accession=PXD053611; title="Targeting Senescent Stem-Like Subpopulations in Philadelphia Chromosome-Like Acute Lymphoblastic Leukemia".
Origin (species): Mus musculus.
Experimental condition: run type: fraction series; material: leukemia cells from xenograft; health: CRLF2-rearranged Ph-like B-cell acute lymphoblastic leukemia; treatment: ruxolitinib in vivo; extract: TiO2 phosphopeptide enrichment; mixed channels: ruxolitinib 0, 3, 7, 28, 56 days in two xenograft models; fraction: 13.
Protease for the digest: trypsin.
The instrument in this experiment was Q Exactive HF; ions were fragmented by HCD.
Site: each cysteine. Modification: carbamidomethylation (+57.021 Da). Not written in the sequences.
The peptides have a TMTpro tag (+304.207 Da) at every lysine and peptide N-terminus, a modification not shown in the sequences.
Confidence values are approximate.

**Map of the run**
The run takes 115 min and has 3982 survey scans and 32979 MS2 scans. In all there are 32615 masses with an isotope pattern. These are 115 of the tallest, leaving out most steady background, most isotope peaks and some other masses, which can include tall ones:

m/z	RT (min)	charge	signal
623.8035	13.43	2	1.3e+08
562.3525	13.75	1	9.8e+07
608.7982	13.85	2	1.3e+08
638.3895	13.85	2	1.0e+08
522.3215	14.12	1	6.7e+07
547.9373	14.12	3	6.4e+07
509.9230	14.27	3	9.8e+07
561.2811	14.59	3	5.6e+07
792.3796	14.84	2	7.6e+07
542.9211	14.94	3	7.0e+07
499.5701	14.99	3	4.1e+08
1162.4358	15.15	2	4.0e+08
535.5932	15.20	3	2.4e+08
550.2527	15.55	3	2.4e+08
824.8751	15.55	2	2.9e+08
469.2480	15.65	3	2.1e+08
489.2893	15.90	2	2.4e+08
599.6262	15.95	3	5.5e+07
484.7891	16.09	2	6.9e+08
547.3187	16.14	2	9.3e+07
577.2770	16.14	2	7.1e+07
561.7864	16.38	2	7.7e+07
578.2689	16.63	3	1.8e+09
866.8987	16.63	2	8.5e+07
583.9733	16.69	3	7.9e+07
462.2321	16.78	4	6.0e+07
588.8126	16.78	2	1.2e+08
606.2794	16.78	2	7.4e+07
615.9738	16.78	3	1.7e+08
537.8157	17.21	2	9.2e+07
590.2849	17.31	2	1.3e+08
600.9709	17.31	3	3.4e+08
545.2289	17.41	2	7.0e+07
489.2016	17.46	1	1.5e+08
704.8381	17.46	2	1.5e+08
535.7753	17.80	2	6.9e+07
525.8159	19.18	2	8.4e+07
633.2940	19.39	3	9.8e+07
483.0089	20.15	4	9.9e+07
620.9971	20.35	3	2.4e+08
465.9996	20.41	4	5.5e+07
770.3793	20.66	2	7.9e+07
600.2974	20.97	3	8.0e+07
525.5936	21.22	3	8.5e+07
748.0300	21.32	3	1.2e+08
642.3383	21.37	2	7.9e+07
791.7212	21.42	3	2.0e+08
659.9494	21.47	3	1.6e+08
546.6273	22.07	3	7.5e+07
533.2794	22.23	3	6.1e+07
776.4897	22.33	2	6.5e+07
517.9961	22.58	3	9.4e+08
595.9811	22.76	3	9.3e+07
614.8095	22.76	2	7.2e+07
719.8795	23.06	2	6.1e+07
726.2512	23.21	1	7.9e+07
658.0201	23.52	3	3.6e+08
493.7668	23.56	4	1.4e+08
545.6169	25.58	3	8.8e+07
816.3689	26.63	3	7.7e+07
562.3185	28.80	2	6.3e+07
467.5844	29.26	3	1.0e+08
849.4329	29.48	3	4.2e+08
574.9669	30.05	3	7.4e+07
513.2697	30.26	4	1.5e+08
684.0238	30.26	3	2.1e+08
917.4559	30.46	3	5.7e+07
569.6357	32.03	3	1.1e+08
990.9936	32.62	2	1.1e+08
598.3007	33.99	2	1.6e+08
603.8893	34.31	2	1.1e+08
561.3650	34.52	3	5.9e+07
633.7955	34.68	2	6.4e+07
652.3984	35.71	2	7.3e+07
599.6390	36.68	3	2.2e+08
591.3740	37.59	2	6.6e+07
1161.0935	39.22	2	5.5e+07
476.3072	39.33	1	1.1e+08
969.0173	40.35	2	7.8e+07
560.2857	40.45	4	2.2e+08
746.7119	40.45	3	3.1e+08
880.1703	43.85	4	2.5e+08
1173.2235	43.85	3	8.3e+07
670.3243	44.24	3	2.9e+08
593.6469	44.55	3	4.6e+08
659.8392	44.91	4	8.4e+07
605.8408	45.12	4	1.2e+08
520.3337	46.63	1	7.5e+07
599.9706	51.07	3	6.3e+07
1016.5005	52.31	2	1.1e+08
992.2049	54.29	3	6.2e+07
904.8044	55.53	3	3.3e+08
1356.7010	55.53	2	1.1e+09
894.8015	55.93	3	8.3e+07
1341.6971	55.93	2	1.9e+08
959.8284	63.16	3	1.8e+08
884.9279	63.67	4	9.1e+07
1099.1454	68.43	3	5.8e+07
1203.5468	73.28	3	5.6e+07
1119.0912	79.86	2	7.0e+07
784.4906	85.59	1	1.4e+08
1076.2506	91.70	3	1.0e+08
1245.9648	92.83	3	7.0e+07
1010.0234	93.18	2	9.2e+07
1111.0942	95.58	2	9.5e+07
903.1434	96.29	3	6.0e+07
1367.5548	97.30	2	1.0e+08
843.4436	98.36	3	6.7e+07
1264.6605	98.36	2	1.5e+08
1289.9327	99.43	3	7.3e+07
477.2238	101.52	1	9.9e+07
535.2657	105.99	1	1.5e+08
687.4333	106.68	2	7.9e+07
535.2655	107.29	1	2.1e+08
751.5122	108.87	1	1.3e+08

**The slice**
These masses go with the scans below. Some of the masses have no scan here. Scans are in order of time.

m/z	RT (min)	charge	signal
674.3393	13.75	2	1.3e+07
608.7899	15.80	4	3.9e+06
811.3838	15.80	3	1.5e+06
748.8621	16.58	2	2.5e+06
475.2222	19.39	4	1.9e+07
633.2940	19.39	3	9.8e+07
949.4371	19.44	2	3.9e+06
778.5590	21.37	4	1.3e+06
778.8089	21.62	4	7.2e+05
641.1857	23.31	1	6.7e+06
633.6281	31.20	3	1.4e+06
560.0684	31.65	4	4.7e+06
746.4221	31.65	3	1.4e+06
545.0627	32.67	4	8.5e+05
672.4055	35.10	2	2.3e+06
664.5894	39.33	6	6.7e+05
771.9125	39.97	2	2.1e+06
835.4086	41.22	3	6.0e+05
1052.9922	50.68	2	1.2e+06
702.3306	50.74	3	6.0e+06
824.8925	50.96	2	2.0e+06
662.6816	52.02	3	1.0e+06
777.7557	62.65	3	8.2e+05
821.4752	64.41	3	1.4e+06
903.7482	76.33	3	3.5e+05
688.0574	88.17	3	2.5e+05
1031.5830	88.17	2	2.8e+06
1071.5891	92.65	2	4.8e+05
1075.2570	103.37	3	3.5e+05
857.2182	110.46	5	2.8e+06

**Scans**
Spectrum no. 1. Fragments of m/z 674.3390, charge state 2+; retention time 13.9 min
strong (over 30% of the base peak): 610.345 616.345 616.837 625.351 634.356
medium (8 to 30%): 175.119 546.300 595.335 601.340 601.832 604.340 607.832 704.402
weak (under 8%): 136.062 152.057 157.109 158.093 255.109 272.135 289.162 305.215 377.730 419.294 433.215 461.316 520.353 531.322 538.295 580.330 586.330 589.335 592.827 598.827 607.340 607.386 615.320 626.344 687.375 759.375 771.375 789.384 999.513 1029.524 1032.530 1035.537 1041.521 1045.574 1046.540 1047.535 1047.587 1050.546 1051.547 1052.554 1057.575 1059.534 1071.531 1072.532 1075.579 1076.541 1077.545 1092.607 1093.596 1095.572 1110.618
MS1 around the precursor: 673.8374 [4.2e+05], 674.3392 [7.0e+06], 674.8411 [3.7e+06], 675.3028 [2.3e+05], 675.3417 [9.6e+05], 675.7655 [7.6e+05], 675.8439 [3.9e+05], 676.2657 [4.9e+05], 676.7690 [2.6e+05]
Assigned peaks:
  175.12 y1 +R
  289.16 y2 +N
  433.22 y4 +GS
  546.30 y5 +L
  461.32 b1 +R
  157.11 y1-H2O
  158.09 y1-NH3
  272.14 y2-NH3
  615.32 y6-H3PO4
  789.38 y8-H3PO4
  531.32 b2-NH3
  704.40 b4-H3PO4
  1075.58 b8-H3PO4
  538.30 b8-H3PO4++
  520.35 a2
  607.39 a3
  625.35 parent-H3PO4++
  305.22 intact tag
Putative peptide: RSSS(+79.97)LGSNR
Est. probability: 0.95

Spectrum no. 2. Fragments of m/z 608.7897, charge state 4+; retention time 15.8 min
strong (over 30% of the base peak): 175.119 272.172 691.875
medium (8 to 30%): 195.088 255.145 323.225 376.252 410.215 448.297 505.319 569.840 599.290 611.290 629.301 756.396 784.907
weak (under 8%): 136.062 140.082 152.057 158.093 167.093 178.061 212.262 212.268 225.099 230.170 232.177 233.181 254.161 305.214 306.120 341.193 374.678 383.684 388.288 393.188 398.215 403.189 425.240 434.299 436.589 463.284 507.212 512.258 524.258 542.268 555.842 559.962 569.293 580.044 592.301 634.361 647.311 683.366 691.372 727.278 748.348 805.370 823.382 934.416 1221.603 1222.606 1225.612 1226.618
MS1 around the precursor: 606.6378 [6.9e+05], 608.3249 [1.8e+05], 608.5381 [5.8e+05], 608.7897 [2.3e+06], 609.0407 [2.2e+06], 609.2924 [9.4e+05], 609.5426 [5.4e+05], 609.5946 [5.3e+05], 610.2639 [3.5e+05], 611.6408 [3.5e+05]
Assigned peaks:
  175.12 y1 +R
  272.17 y2 +P
  727.28 y6
  376.25 b1 +A
  463.28 b2 +S
  448.30 b3++ +K
  505.32 b4++ +N
  569.84 b5++ +E
  634.36 b6++ +E
  691.88 b7++ +D
  756.40 b8++ +E
  784.91 b9++ +G
  569.29 b10+++ +H
  158.09 y1-NH3
  254.16 y2-H2O
  255.15 y2-NH3
  341.19 y3-H3PO4
  542.27 y5-H3PO4
  629.30 y6-H3PO4
  383.68 y7-H3PO4++
  823.38 y8-H3PO4
  683.37 b7-NH3++
  167.09 internal GH-CO
  195.09 internal GH
  225.10 internal HS
  305.21 intact tag
Putative peptide: ASKNEEDEGHSNSS(+79.97)PR
Est. probability: 0.95

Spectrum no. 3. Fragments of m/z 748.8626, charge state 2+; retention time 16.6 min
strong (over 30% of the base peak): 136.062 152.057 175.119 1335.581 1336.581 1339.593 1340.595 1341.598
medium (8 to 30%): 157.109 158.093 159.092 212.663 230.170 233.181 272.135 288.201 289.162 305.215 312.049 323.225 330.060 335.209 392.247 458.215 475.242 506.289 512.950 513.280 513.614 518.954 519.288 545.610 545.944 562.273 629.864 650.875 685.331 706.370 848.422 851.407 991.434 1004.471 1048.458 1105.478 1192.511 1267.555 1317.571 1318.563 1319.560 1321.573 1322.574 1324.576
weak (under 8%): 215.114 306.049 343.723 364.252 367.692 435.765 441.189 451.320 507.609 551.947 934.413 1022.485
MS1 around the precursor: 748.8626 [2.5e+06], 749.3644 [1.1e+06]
Assigned peaks:
  562.27 y5
  934.41 y11
  991.43 y12 +G
  1048.46 y13 +G
  1105.48 y14 +G
  392.25 b1 +S
  506.29 b3 +GG
  848.42 b9
  364.25 a1
  159.09 imm(W)
  305.22 intact tag
Putative peptide: SGGGGGGGGSWGGRS
Est. probability: 0.90

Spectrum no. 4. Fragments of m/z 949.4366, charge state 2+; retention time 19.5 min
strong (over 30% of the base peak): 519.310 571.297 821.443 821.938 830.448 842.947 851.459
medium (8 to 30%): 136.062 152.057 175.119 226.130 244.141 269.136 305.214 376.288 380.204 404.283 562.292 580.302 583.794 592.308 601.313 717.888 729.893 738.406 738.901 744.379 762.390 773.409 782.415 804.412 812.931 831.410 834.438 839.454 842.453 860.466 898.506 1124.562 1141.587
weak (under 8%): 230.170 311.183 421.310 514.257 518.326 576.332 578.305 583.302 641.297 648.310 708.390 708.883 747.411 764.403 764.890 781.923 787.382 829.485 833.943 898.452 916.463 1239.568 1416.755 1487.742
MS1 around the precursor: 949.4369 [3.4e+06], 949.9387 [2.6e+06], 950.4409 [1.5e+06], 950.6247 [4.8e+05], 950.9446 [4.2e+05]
Assigned peaks:
  175.12 y1 +R
  404.28 b1 +V
  519.31 b2 +D
  576.33 b3 +G
  829.49 b5 +PR
  244.14 y2-H3PO4
  804.41 y7-H3PO4
  641.30 y11-H3PO4++
  898.51 b6-H3PO4
  729.89 b11-H3PO4++
  376.29 a1
  311.18 internal GPR
  305.21 intact tag
Putative peptide: VDGPRS(+79.97)PSYGRS(+79.97)R
Est. probability: 0.85
Other candidates: VDGPRS(+79.97)PS(+79.97)YGRSR, 0.10
The fragments leave the site open.

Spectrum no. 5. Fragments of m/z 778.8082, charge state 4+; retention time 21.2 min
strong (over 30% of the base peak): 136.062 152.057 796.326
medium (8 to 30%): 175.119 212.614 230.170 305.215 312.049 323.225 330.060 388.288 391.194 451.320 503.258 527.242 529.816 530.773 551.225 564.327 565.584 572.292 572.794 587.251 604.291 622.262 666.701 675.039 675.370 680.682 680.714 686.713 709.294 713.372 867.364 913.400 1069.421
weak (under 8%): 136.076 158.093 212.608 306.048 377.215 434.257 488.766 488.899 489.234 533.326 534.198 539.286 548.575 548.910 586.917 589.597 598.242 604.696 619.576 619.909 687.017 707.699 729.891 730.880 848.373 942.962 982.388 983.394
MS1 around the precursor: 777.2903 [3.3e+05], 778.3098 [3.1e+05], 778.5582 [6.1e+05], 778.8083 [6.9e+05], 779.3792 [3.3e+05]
Assigned peaks:
  175.12 y1 +R
  391.19 y3 +SE
  551.23 y4 +C
  622.26 y5 +A
  709.29 y6 +S
  796.33 y7 +S
  867.36 y8 +A
  982.39 y9 +D
  1069.42 y10 +S
  377.22 b3++ +RYE
  530.77 b6++ +SYG
  604.29 b7++ +M(+15.99)
  619.58 b12+++
  158.09 y1-NH3
  534.20 y4-NH3
  136.08 imm(Y)
  305.22 intact tag
  619.91 b12+++ iso1
  983.39 y9 iso1
Putative peptide: RYESYGM(+15.99)HS(+79.97)DDDANSDASSACSER as its M+2 isotope
Est. probability: 0.80
Other candidates: RYESYGM(+15.99)HSDDDANS(+79.97)DASSACSER as its M+2 isotope, 0.10
The fragments leave the site open.

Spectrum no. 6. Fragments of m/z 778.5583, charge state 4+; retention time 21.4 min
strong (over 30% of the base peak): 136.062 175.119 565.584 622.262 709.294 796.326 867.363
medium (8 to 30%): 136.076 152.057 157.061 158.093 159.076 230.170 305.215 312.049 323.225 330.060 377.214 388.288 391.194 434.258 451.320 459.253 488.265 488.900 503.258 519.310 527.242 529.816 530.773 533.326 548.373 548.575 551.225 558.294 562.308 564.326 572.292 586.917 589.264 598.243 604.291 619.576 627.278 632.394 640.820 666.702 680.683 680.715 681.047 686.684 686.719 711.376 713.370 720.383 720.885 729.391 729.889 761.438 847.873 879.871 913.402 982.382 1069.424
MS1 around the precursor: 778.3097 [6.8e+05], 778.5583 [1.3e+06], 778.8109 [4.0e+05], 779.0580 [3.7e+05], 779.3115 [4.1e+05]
Assigned peaks:
  175.12 y1 +R
  391.19 y3 +SE
  551.23 y4 +C
  622.26 y5 +A
  709.29 y6 +S
  796.33 y7 +S
  867.36 y8 +A
  982.38 y9 +D
  1069.42 y10 +S
  377.21 b3++ +RYE
  530.77 b6++ +SYG
  604.29 b7++ +M(+15.99)
  619.58 b12+++
  158.09 y1-NH3
  879.87 b12-H3PO4++
  136.08 imm(Y)
  305.22 intact tag
Putative peptide: RYESYGM(+15.99)HS(+79.97)DDDANSDASSACSER as its M+1 isotope
Est. probability: 0.95

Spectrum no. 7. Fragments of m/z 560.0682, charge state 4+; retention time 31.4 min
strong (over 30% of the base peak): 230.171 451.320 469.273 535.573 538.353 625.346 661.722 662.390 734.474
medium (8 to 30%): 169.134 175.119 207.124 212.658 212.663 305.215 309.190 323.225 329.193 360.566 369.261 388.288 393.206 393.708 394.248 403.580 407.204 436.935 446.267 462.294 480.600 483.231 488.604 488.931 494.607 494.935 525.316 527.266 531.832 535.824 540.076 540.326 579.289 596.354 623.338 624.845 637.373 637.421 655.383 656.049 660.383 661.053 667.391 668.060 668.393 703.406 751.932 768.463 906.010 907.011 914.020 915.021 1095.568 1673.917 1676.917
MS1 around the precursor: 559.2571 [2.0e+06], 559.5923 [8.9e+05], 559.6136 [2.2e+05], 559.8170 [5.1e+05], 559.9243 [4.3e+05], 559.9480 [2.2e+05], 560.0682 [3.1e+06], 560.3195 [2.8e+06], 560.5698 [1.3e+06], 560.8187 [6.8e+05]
Assigned peaks:
  451.32 y1 +K
  538.35 y2 +S
  637.42 y3 +V
  734.47 y4 +P
  369.26 b1++ +K
  462.29 b3++ +AD
  360.57 b4+++ +R
  403.58 b5+++ +E
  446.27 b6+++ +Q
  531.83 b4-NH3++
  596.35 b5-NH3++
  660.38 b6-NH3++
  703.41 b7-H3PO4++
  751.93 b8-H3PO4++
  535.57 parent-H3PO4++++
  305.22 intact tag
  535.82 parent-H3PO4++++ iso1
Putative peptide: KADREQS(+79.97)PVSK
Est. probability: 0.99

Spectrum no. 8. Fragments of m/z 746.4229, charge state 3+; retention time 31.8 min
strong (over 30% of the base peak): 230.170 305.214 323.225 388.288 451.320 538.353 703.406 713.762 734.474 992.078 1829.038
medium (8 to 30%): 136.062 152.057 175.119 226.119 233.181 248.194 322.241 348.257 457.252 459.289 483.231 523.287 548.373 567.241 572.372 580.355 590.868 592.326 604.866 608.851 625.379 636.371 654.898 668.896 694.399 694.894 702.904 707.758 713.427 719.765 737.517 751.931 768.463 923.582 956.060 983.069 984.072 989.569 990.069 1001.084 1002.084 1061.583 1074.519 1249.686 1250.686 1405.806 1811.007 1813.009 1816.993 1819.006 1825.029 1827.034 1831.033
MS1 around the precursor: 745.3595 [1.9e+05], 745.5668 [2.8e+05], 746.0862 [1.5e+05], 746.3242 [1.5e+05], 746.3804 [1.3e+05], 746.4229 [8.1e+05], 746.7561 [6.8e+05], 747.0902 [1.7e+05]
Same neutral mass as scan 7, in a different charge state and at about the same time. Shared peaks include that scan's y1, y2 and y4.
Assigned peaks:
  451.32 y1 +K
  538.35 y2 +S
  734.47 y4 +PV
  737.52 b1 +K
  923.58 b3 +AD
  604.87 b5++ +RE
  668.90 b6++ +Q
  608.85 y8-H3PO4++
  1405.81 b7-H3PO4
  703.41 b7-H3PO4++
  751.93 b8-H3PO4++
  713.76 parent-H3PO4+++
  305.21 intact tag
Putative peptide: KADREQS(+79.97)PVSK
Est. probability: 0.99

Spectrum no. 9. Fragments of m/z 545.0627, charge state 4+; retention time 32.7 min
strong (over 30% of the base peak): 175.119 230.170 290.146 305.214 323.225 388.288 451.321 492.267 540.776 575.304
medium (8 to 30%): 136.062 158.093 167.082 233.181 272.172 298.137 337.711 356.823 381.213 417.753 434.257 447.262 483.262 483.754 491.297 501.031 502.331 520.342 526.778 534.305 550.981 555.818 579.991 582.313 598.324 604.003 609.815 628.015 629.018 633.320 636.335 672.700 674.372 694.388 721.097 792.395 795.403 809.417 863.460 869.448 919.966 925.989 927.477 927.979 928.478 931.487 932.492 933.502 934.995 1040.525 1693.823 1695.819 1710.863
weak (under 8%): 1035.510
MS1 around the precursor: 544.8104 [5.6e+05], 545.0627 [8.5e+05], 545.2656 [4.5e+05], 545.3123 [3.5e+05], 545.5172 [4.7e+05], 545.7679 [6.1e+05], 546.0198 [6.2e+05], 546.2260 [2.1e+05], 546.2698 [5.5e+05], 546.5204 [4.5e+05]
Assigned peaks:
  451.32 y1 +K
  598.32 y7++
  434.26 b1 +E
  491.30 b3++ +KD
  555.82 b4++ +E
  863.46 b9++
  305.21 intact tag
Putative peptide: EKDECTPTRK as its M+1 isotope
Est. probability: 0.50

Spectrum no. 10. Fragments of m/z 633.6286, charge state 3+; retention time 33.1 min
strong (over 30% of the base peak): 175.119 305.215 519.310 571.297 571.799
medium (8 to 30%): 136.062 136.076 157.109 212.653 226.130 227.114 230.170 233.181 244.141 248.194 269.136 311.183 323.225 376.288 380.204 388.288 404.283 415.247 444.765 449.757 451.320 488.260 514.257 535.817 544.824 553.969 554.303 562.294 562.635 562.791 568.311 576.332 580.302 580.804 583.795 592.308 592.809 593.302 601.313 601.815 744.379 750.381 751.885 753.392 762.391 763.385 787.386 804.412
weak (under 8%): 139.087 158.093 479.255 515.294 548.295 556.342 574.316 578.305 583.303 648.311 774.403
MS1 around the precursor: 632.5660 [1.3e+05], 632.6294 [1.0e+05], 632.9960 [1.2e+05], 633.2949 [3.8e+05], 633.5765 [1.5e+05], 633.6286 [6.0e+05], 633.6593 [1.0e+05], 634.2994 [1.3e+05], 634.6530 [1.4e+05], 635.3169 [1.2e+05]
Assigned peaks:
  175.12 y1 +R
  404.28 b1 +V
  519.31 b2 +D
  576.33 b3 +G
  415.25 b5++ +PR
  157.11 y1-H2O
  158.09 y1-NH3
  244.14 y2-H3PO4
  804.41 y7-H3PO4
  449.76 b6-H3PO4++
  376.29 a1
  311.18 internal GPR
  136.08 imm(Y)
  305.22 intact tag
Putative peptide: VDGPRS(+79.97)PSYGRS(+79.97)R as its M+1 isotope
Est. probability: 0.50

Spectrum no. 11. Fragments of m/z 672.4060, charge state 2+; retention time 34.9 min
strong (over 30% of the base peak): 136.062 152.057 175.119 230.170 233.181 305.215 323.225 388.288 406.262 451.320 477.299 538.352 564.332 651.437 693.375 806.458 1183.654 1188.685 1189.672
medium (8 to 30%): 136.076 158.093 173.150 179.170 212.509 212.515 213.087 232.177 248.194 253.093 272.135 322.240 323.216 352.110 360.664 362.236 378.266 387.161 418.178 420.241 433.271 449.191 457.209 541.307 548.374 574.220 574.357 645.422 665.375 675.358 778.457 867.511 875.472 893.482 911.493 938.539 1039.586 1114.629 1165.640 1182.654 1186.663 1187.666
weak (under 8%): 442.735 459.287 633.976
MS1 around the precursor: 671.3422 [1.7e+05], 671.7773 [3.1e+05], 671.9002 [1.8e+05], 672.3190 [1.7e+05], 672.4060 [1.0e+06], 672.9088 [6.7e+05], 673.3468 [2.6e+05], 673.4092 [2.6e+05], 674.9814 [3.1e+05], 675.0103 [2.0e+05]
Assigned peaks:
  451.32 y1 +K
  538.35 y2 +S
  651.44 y3 +L
  867.51 y5 +SE
  938.54 y6 +A
  406.26 b1 +T
  477.30 b2 +A
  564.33 b3 +S
  693.38 b4 +E
  806.46 b5 +L
  893.48 b6 +S
  459.29 b2-H2O
  675.36 b4-H2O
  875.47 b6-H2O
  378.27 a1
  665.38 a4
  305.22 intact tag
Putative peptide: TASELSK
Est. probability: 0.99

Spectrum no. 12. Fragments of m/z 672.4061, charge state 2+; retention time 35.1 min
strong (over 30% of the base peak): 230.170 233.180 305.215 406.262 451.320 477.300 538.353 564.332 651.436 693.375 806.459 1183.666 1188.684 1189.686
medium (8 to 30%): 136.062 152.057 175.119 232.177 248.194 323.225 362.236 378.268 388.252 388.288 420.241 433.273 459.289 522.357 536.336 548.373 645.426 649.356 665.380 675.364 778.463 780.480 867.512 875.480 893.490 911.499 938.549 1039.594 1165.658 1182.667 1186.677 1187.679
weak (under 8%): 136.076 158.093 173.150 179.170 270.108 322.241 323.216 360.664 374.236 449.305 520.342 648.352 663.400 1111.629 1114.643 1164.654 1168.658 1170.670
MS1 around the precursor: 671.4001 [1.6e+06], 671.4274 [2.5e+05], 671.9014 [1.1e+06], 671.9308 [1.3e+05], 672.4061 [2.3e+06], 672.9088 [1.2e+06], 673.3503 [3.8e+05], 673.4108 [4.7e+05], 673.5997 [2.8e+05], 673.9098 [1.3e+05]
The same precursor as scan 11 and at about the same time. The peaks in common include scan 11's b4, b5, b6, y1, y2, y3, y5 and y6.
Assigned peaks:
  451.32 y1 +K
  538.35 y2 +S
  651.44 y3 +L
  780.48 y4 +E
  867.51 y5 +S
  938.55 y6 +A
  406.26 b1 +T
  477.30 b2 +A
  564.33 b3 +S
  693.38 b4 +E
  806.46 b5 +L
  893.49 b6 +S
  520.34 y2-H2O
  459.29 b2-H2O
  675.36 b4-H2O
  875.48 b6-H2O
  378.27 a1
  449.31 a2
  536.34 a3
  665.38 a4
  778.46 a5
  663.40 parent-H2O++
  305.22 intact tag
Putative peptide: TASELSK
Est. probability: 0.99

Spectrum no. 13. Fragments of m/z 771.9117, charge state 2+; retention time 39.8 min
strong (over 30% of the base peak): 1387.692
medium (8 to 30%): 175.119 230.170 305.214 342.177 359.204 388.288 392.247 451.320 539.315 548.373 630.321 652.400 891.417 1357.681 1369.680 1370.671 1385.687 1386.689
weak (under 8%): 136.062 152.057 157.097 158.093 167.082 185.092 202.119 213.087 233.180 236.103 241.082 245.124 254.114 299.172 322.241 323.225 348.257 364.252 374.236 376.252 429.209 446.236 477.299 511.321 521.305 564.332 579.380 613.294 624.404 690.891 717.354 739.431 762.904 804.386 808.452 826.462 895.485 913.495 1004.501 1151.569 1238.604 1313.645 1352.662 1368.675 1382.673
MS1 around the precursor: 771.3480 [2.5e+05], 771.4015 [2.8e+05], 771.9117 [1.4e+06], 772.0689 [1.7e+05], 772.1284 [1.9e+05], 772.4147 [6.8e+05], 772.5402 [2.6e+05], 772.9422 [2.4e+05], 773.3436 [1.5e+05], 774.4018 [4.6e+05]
Assigned peaks:
  175.12 y1 +R
  359.20 y3 +PS
  446.24 y4 +S
  630.32 y6 +PS
  717.35 y7 +S
  804.39 y8 +S
  891.42 y9 +S
  1004.50 y10 +I
  1151.57 y11 +F
  392.25 b1 +S
  539.32 b2 +F
  652.40 b3 +I
  739.43 b4 +S
  826.46 b5 +S
  913.50 b6 +S
  158.09 y1-NH3
  245.12 y2-NH3
  342.18 y3-NH3
  429.21 y4-NH3
  613.29 y6-NH3
  521.31 b2-H2O
  808.45 b5-H2O
  895.49 b6-H2O
  364.25 a1
  511.32 a2
  624.40 a3
  762.90 parent-H2O++
  305.21 intact tag
Putative peptide: SFISSSPSSPSR
Est. probability: 0.99

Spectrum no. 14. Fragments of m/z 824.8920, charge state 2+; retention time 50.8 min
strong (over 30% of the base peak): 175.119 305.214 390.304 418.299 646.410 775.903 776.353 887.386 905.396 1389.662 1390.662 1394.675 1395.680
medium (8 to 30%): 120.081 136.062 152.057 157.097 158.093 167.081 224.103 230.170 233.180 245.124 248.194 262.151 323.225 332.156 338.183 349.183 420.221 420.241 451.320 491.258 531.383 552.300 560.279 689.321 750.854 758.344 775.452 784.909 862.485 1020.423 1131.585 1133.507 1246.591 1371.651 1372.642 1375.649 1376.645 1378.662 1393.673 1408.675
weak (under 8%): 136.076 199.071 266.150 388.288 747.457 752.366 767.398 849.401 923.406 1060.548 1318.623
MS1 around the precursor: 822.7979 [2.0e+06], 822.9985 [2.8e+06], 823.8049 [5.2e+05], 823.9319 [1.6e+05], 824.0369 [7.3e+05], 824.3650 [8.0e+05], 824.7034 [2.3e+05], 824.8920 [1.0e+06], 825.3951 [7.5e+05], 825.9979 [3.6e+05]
Assigned peaks:
  175.12 y1 +R
  262.15 y2 +S
  349.18 y3 +S
  420.22 y4 +A
  491.26 y5 +A
  418.30 b1 +L
  531.38 b2 +L
  646.41 b3 +D
  775.45 b4 +E
  862.49 b5 +S
  158.09 y1-NH3
  245.12 y2-NH3
  332.16 y3-NH3
  560.28 y6-H3PO4
  689.32 y7-H3PO4
  776.35 y8-H3PO4
  905.40 y9-H3PO4
  1020.42 y10-H3PO4
  1133.51 y11-H3PO4
  1060.55 b7-H3PO4
  1131.59 b8-H3PO4
  390.30 a1
  747.46 a4
  775.90 parent-H3PO4++
  305.21 intact tag
Putative peptide: LLDESES(+79.97)AASSR
Est. probability: 0.99

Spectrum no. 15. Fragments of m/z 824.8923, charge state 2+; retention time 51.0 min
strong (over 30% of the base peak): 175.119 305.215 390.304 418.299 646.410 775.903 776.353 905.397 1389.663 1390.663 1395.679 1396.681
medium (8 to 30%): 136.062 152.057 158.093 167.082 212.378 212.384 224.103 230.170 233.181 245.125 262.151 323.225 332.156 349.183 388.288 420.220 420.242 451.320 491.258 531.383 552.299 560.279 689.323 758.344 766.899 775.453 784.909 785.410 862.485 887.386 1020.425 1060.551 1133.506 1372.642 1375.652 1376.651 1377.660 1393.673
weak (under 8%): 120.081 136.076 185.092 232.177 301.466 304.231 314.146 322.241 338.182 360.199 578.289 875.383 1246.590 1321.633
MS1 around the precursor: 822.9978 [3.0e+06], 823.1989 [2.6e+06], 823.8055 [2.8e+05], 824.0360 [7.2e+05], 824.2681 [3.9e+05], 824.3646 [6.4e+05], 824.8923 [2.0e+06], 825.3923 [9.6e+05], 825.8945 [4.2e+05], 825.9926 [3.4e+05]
The same precursor as scan 14 and at about the same time. The peaks in common include that scan's b3, b4, b5, y1, y2, y3, y4 and y5.
Assigned peaks:
  175.12 y1 +R
  262.15 y2 +S
  349.18 y3 +S
  420.22 y4 +A
  491.26 y5 +A
  418.30 b1 +L
  531.38 b2 +L
  646.41 b3 +D
  775.45 b4 +E
  862.49 b5 +S
  158.09 y1-NH3
  245.13 y2-NH3
  332.16 y3-NH3
  560.28 y6-H3PO4
  689.32 y7-H3PO4
  776.35 y8-H3PO4
  905.40 y9-H3PO4
  1020.43 y10-H3PO4
  1133.51 y11-H3PO4
  1060.55 b7-H3PO4
  390.30 a1
  775.90 parent-H3PO4++
  305.22 intact tag
Putative peptide: LLDESES(+79.97)AASSR
Est. probability: 0.98

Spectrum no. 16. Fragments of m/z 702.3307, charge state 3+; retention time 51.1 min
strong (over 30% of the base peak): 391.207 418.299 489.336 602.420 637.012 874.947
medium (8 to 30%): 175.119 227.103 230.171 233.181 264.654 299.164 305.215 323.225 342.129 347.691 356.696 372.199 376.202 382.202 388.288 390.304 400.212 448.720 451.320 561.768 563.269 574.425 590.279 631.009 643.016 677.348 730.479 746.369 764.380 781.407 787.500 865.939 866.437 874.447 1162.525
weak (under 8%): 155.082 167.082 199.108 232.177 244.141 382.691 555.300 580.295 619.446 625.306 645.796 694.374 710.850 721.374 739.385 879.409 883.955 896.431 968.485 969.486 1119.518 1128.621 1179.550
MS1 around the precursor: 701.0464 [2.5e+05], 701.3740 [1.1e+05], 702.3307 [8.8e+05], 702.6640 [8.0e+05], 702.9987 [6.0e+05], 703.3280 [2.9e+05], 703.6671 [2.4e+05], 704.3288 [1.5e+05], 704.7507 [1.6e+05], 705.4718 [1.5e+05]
Assigned peaks:
  175.12 y1 +R
  418.30 b1 +L
  489.34 b2 +A
  602.42 b3 +I
  730.48 b4 +Q
  787.50 b5 +G
  1128.62 b8 +PED
  244.14 y2-H3PO4
  372.20 y3-H3PO4
  264.65 y4-H3PO4++
  356.70 y6-H3PO4++
  390.30 a1
  574.43 a3
  342.13 internal PED
  305.22 intact tag
Putative peptide: LAIQGPEDS(+79.97)PSRQS(+79.97)R
Est. probability: 0.90

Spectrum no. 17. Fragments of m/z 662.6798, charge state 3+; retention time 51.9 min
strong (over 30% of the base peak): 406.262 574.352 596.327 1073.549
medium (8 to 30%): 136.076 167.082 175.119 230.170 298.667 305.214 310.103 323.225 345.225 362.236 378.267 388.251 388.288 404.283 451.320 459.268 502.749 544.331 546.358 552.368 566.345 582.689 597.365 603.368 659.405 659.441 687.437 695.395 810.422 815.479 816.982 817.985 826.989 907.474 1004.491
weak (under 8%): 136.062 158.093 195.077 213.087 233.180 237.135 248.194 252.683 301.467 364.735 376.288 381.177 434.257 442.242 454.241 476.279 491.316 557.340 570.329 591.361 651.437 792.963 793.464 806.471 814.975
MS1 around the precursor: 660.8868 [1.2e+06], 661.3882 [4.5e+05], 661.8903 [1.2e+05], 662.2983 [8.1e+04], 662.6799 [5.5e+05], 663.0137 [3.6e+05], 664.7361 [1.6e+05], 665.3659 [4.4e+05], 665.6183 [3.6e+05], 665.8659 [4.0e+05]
Assigned peaks:
  175.12 y1 +R
  345.23 y3 +GL
  459.27 y4 +N
  596.33 y5 +H
  298.67 y5++
  695.40 y6 +V
  810.42 y7 +D
  907.47 y8 +P
  454.24 y8++
  406.26 b1 +T
  574.35 b3 +PA
  687.44 b4 +L
  158.09 y1-NH3
  442.24 y4-NH3
  1073.55 y10-H3PO4
  378.27 a1
  546.36 a3
  659.44 a4
  213.09 internal PD
  237.14 internal VH
  305.21 intact tag
Putative peptide: TPALQPS(+79.97)PDVHNGLR
Est. probability: 0.99

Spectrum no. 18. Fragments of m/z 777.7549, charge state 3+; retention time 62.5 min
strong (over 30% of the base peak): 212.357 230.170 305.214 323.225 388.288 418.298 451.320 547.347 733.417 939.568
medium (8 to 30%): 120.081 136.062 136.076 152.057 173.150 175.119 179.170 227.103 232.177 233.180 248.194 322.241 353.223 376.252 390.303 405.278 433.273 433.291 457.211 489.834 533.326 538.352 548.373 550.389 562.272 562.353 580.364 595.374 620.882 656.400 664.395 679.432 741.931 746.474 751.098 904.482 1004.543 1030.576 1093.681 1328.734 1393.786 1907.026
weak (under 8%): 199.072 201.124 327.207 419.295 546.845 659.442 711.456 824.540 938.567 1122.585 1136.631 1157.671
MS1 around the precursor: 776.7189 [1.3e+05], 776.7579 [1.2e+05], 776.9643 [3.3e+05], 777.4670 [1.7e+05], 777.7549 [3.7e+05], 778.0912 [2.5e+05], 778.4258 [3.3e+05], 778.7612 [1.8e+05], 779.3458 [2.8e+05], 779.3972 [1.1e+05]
Assigned peaks:
  451.32 y1 +K
  538.35 y2 +S
  595.37 y3 +G
  433.27 b1 +Q
  433.29 b2++ +K
  489.83 b3++ +L
  1093.68 b4 +D
  547.35 b4++
  620.88 b5++ +F
  656.40 b6++ +A
  741.93 b8++ +GN
  664.40 y4-H3PO4
  733.42 b8-NH3++
  405.28 a1
  120.08 imm(F)
  305.21 intact tag
Putative peptide: QKLDFAGNSS(+79.97)GSK
Est. probability: 0.85
Other candidates: QKLDFAGNS(+79.97)SGSK, 0.10
The fragments leave the site open.

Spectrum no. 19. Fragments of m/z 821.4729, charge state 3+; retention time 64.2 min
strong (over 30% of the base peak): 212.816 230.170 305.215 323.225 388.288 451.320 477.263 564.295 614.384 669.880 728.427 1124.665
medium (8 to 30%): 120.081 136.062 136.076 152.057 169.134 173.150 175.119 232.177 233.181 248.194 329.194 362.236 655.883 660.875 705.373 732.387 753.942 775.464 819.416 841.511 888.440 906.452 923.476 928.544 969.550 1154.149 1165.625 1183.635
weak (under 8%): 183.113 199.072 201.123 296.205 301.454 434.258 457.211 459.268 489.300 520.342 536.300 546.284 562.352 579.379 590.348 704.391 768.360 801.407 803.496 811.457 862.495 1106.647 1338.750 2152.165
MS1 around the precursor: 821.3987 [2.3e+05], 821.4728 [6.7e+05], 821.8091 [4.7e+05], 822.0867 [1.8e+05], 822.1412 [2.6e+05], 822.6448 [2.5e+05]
Assigned peaks:
  451.32 y1 +K
  614.38 y2 +Y
  728.43 y3 +N
  841.51 y4 +I
  928.54 y5 +S
  1124.67 y7 +PV
  362.24 b1 +G
  477.26 b2 +D
  564.30 b3 +S
  732.39 b5 +PA
  819.42 b6 +S
  906.45 b7 +S
  1338.75 b8 +K
  669.88 b8++
  811.46 b11++ +PVS
  1106.65 y7-H2O
  546.28 b3-H2O
  801.41 b6-H2O
  888.44 b7-H2O
  660.88 b8-H2O++
  536.30 a3
  704.39 a5
  183.11 internal SI-H2O
  201.12 internal SI
  520.34 internal SK
  775.46 internal PASSK
  136.08 imm(Y)
  305.22 intact tag
Putative peptide: GDSPASSKPVSINYK
Est. probability: 0.99

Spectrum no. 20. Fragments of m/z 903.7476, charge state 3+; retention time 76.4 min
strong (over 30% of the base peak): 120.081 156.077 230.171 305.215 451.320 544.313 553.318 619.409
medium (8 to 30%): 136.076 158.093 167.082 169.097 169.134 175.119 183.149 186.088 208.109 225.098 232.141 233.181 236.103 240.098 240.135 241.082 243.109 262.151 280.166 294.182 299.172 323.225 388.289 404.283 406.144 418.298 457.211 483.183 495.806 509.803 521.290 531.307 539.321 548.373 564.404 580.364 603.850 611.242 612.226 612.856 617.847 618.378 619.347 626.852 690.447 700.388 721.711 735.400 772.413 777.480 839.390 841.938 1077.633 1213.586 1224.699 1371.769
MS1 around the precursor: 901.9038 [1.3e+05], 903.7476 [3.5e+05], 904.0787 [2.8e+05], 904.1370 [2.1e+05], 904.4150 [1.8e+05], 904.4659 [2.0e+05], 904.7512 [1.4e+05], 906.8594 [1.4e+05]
Assigned peaks:
  156.08 y1 +H
  243.11 y2 +S
  839.39 y7
  612.23 y10++ +GCS(+79.97)
  323.23 b3++ +RAL
  509.80 b7++
  553.32 b8++ +S
  626.85 b9++ +F
  700.39 b10++ +F
  772.41 b12++ +SG
  225.10 y2-H2O
  483.18 y4-H2O
  611.24 y5-H2O
  544.31 b8-H2O++
  617.85 b9-H2O++
  120.08 imm(F)
  305.22 intact tag
Putative peptide: RALASNTSFFSGCS(+79.97)PIQEESH
Est. probability: 0.50
Other candidates: RALASNTSFFS(+79.97)GCSPIQEESH, 0.40; RALASNTS(+79.97)FFSGCSPIQEESH, 0.05
The fragments leave the site open.

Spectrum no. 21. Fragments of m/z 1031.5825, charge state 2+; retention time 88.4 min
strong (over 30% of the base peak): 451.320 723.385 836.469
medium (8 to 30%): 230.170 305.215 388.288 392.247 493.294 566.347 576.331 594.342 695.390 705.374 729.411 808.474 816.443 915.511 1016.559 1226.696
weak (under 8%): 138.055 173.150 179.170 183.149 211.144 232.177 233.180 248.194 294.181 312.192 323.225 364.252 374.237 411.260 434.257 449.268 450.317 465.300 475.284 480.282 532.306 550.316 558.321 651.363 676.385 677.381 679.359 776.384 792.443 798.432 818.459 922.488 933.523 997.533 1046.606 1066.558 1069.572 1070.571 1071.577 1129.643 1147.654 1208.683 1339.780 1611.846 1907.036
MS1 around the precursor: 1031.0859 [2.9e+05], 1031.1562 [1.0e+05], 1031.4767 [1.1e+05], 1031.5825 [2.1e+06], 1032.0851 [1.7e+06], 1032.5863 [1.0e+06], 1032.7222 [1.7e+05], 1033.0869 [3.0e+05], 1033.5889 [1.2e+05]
Assigned peaks:
  451.32 y1 +K
  566.35 y2 +D
  729.41 y3 +Y
  816.44 y4 +S
  915.51 y5 +V
  1016.56 y6 +T
  1129.64 y7 +L
  1226.70 y8 +P
  1339.78 y9 +L
  392.25 b1 +S
  493.29 b2 +T
  594.34 b3 +T
  723.39 b4 +E
  836.47 b5 +L
  933.52 b6 +P
  1046.61 b7 +L
  1147.65 b8 +T
  1611.85 b12
  798.43 y4-H2O
  1208.68 y8-H2O
  475.28 b2-H2O
  576.33 b3-H2O
  705.37 b4-H2O
  818.46 b5-H2O
  364.25 a1
  465.30 a2
  695.39 a4
  808.47 a5
  183.15 internal LP-CO
  211.14 internal LP
  294.18 internal PLT-H2O
  312.19 internal PLT
  411.26 internal PLTV
  305.22 intact tag
Putative peptide: STTELPLTVSYDK
Est. probability: 0.99

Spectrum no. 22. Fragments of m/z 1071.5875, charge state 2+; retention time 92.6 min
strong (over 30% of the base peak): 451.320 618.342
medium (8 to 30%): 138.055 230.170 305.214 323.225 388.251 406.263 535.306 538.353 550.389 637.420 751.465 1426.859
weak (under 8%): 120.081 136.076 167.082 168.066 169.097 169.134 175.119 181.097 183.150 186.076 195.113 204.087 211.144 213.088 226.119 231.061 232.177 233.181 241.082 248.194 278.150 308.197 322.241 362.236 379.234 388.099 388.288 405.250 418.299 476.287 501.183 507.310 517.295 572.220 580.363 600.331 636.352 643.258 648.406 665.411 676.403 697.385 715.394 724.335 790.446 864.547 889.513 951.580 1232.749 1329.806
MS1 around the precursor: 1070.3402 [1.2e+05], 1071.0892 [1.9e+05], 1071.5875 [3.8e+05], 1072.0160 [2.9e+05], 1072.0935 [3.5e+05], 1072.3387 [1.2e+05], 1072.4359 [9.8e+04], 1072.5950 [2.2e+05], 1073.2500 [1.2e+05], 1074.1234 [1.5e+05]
Assigned peaks:
  451.32 y1 +K
  538.35 y2 +S
  637.42 y3 +V
  751.47 y4 +N
  864.55 y5 +L
  951.58 y6 +S
  1232.75 y9 +PLA
  1329.81 y10 +P
  665.41 y10++
  1426.86 y11 +P
  406.26 b1 +T
  535.31 b2 +E
  517.30 b2-H2O
  618.34 b3-H3PO4
  715.39 b4-H3PO4
  507.31 a2
  183.15 internal PL-CO
  195.11 internal PP
  211.14 internal PL
  308.20 internal PPL
  379.23 internal PPLA
  405.25 internal PPPL
  476.29 internal PPPLA
  305.21 intact tag
Putative peptide: TET(+79.97)PPPLASLNVSK
Est. probability: 0.99

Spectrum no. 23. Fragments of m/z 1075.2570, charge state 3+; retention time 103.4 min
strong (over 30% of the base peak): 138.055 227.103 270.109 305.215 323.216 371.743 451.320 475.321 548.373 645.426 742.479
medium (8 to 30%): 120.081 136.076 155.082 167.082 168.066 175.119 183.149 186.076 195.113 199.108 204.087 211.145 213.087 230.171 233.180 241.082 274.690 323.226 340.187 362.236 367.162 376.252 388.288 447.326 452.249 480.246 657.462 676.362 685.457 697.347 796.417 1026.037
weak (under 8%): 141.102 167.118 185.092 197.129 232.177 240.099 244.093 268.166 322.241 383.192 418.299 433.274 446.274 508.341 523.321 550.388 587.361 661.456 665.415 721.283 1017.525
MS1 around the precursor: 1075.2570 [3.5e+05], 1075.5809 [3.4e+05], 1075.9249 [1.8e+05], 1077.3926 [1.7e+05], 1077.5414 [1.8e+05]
Assigned peaks:
  451.32 y1 +K
  548.37 y2 +P
  274.69 y2++
  645.43 y3 +P
  323.22 y3++
  742.48 y4 +P
  371.74 y4++
  362.24 b1 +G
  475.32 b2 +I
  685.46 b4 +PL
  447.33 a2
  657.46 a4
  155.08 internal PG
  167.12 internal PP-CO
  183.15 internal IP-CO
  185.09 internal DP-CO
  195.11 internal PP
  199.11 internal PT
  211.15 internal IP
  213.09 internal DP
  227.10 internal PE
  268.17 internal LPG
  270.11 internal PGD
  340.19 internal PEL
  367.16 internal PGDP
  383.19 internal LPGD
  480.25 internal PGDPL
  305.22 intact tag
Putative peptide: GIPLPTGDTS(+79.97)PEPELLPGDPLPPPK as its M+1 isotope
Est. probability: 0.30
Other candidates: GIPLPT(+79.97)GDTSPEPELLPGDPLPPPK as its M+1 isotope, 0.30; GIPLPTGDT(+79.97)SPEPELLPGDPLPPPK as its M+1 isotope, 0.10
The fragments leave the site open.

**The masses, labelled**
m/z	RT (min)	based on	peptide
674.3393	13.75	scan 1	RSSS(+79.97)LGSNR
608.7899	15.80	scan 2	ASKNEEDEGHSNSS(+79.97)PR
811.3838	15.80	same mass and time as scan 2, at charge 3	ASKNEEDEGHSNSS(+79.97)PR
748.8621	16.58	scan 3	SGGGGGGGGSWGGRS
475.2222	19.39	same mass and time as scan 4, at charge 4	VDGPRS(+79.97)PSYGRS(+79.97)R (site uncertain)
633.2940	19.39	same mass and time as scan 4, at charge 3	VDGPRS(+79.97)PSYGRS(+79.97)R (site uncertain)
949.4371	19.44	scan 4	VDGPRS(+79.97)PSYGRS(+79.97)R (site uncertain)
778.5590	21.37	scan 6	RYESYGM(+15.99)HS(+79.97)DDDANSDASSACSER as its M+1 isotope
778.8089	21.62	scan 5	RYESYGM(+15.99)HS(+79.97)DDDANSDASSACSER as its M+2 isotope (site uncertain)
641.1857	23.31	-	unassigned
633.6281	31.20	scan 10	VDGPRS(+79.97)PSYGRS(+79.97)R as its M+1 isotope (uncertain)
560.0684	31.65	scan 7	KADREQS(+79.97)PVSK
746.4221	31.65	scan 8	KADREQS(+79.97)PVSK
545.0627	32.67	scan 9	EKDECTPTRK as its M+1 isotope (only a guess)
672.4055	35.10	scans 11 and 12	TASELSK
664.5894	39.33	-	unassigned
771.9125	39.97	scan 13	SFISSSPSSPSR
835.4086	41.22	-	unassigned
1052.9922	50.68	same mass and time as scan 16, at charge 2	LAIQGPEDS(+79.97)PSRQS(+79.97)R
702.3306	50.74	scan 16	LAIQGPEDS(+79.97)PSRQS(+79.97)R
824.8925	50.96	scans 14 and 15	LLDESES(+79.97)AASSR
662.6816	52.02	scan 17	TPALQPS(+79.97)PDVHNGLR
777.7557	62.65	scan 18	QKLDFAGNSS(+79.97)GSK (site uncertain)
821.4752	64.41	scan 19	GDSPASSKPVSINYK
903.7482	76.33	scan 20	RALASNTSFFSGCS(+79.97)PIQEESH (site uncertain)
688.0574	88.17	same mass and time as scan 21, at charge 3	STTELPLTVSYDK
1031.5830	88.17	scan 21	STTELPLTVSYDK
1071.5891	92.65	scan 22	TET(+79.97)PPPLASLNVSK
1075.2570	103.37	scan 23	GIPLPTGDTS(+79.97)PEPELLPGDPLPPPK as its M+1 isotope (only a guess)
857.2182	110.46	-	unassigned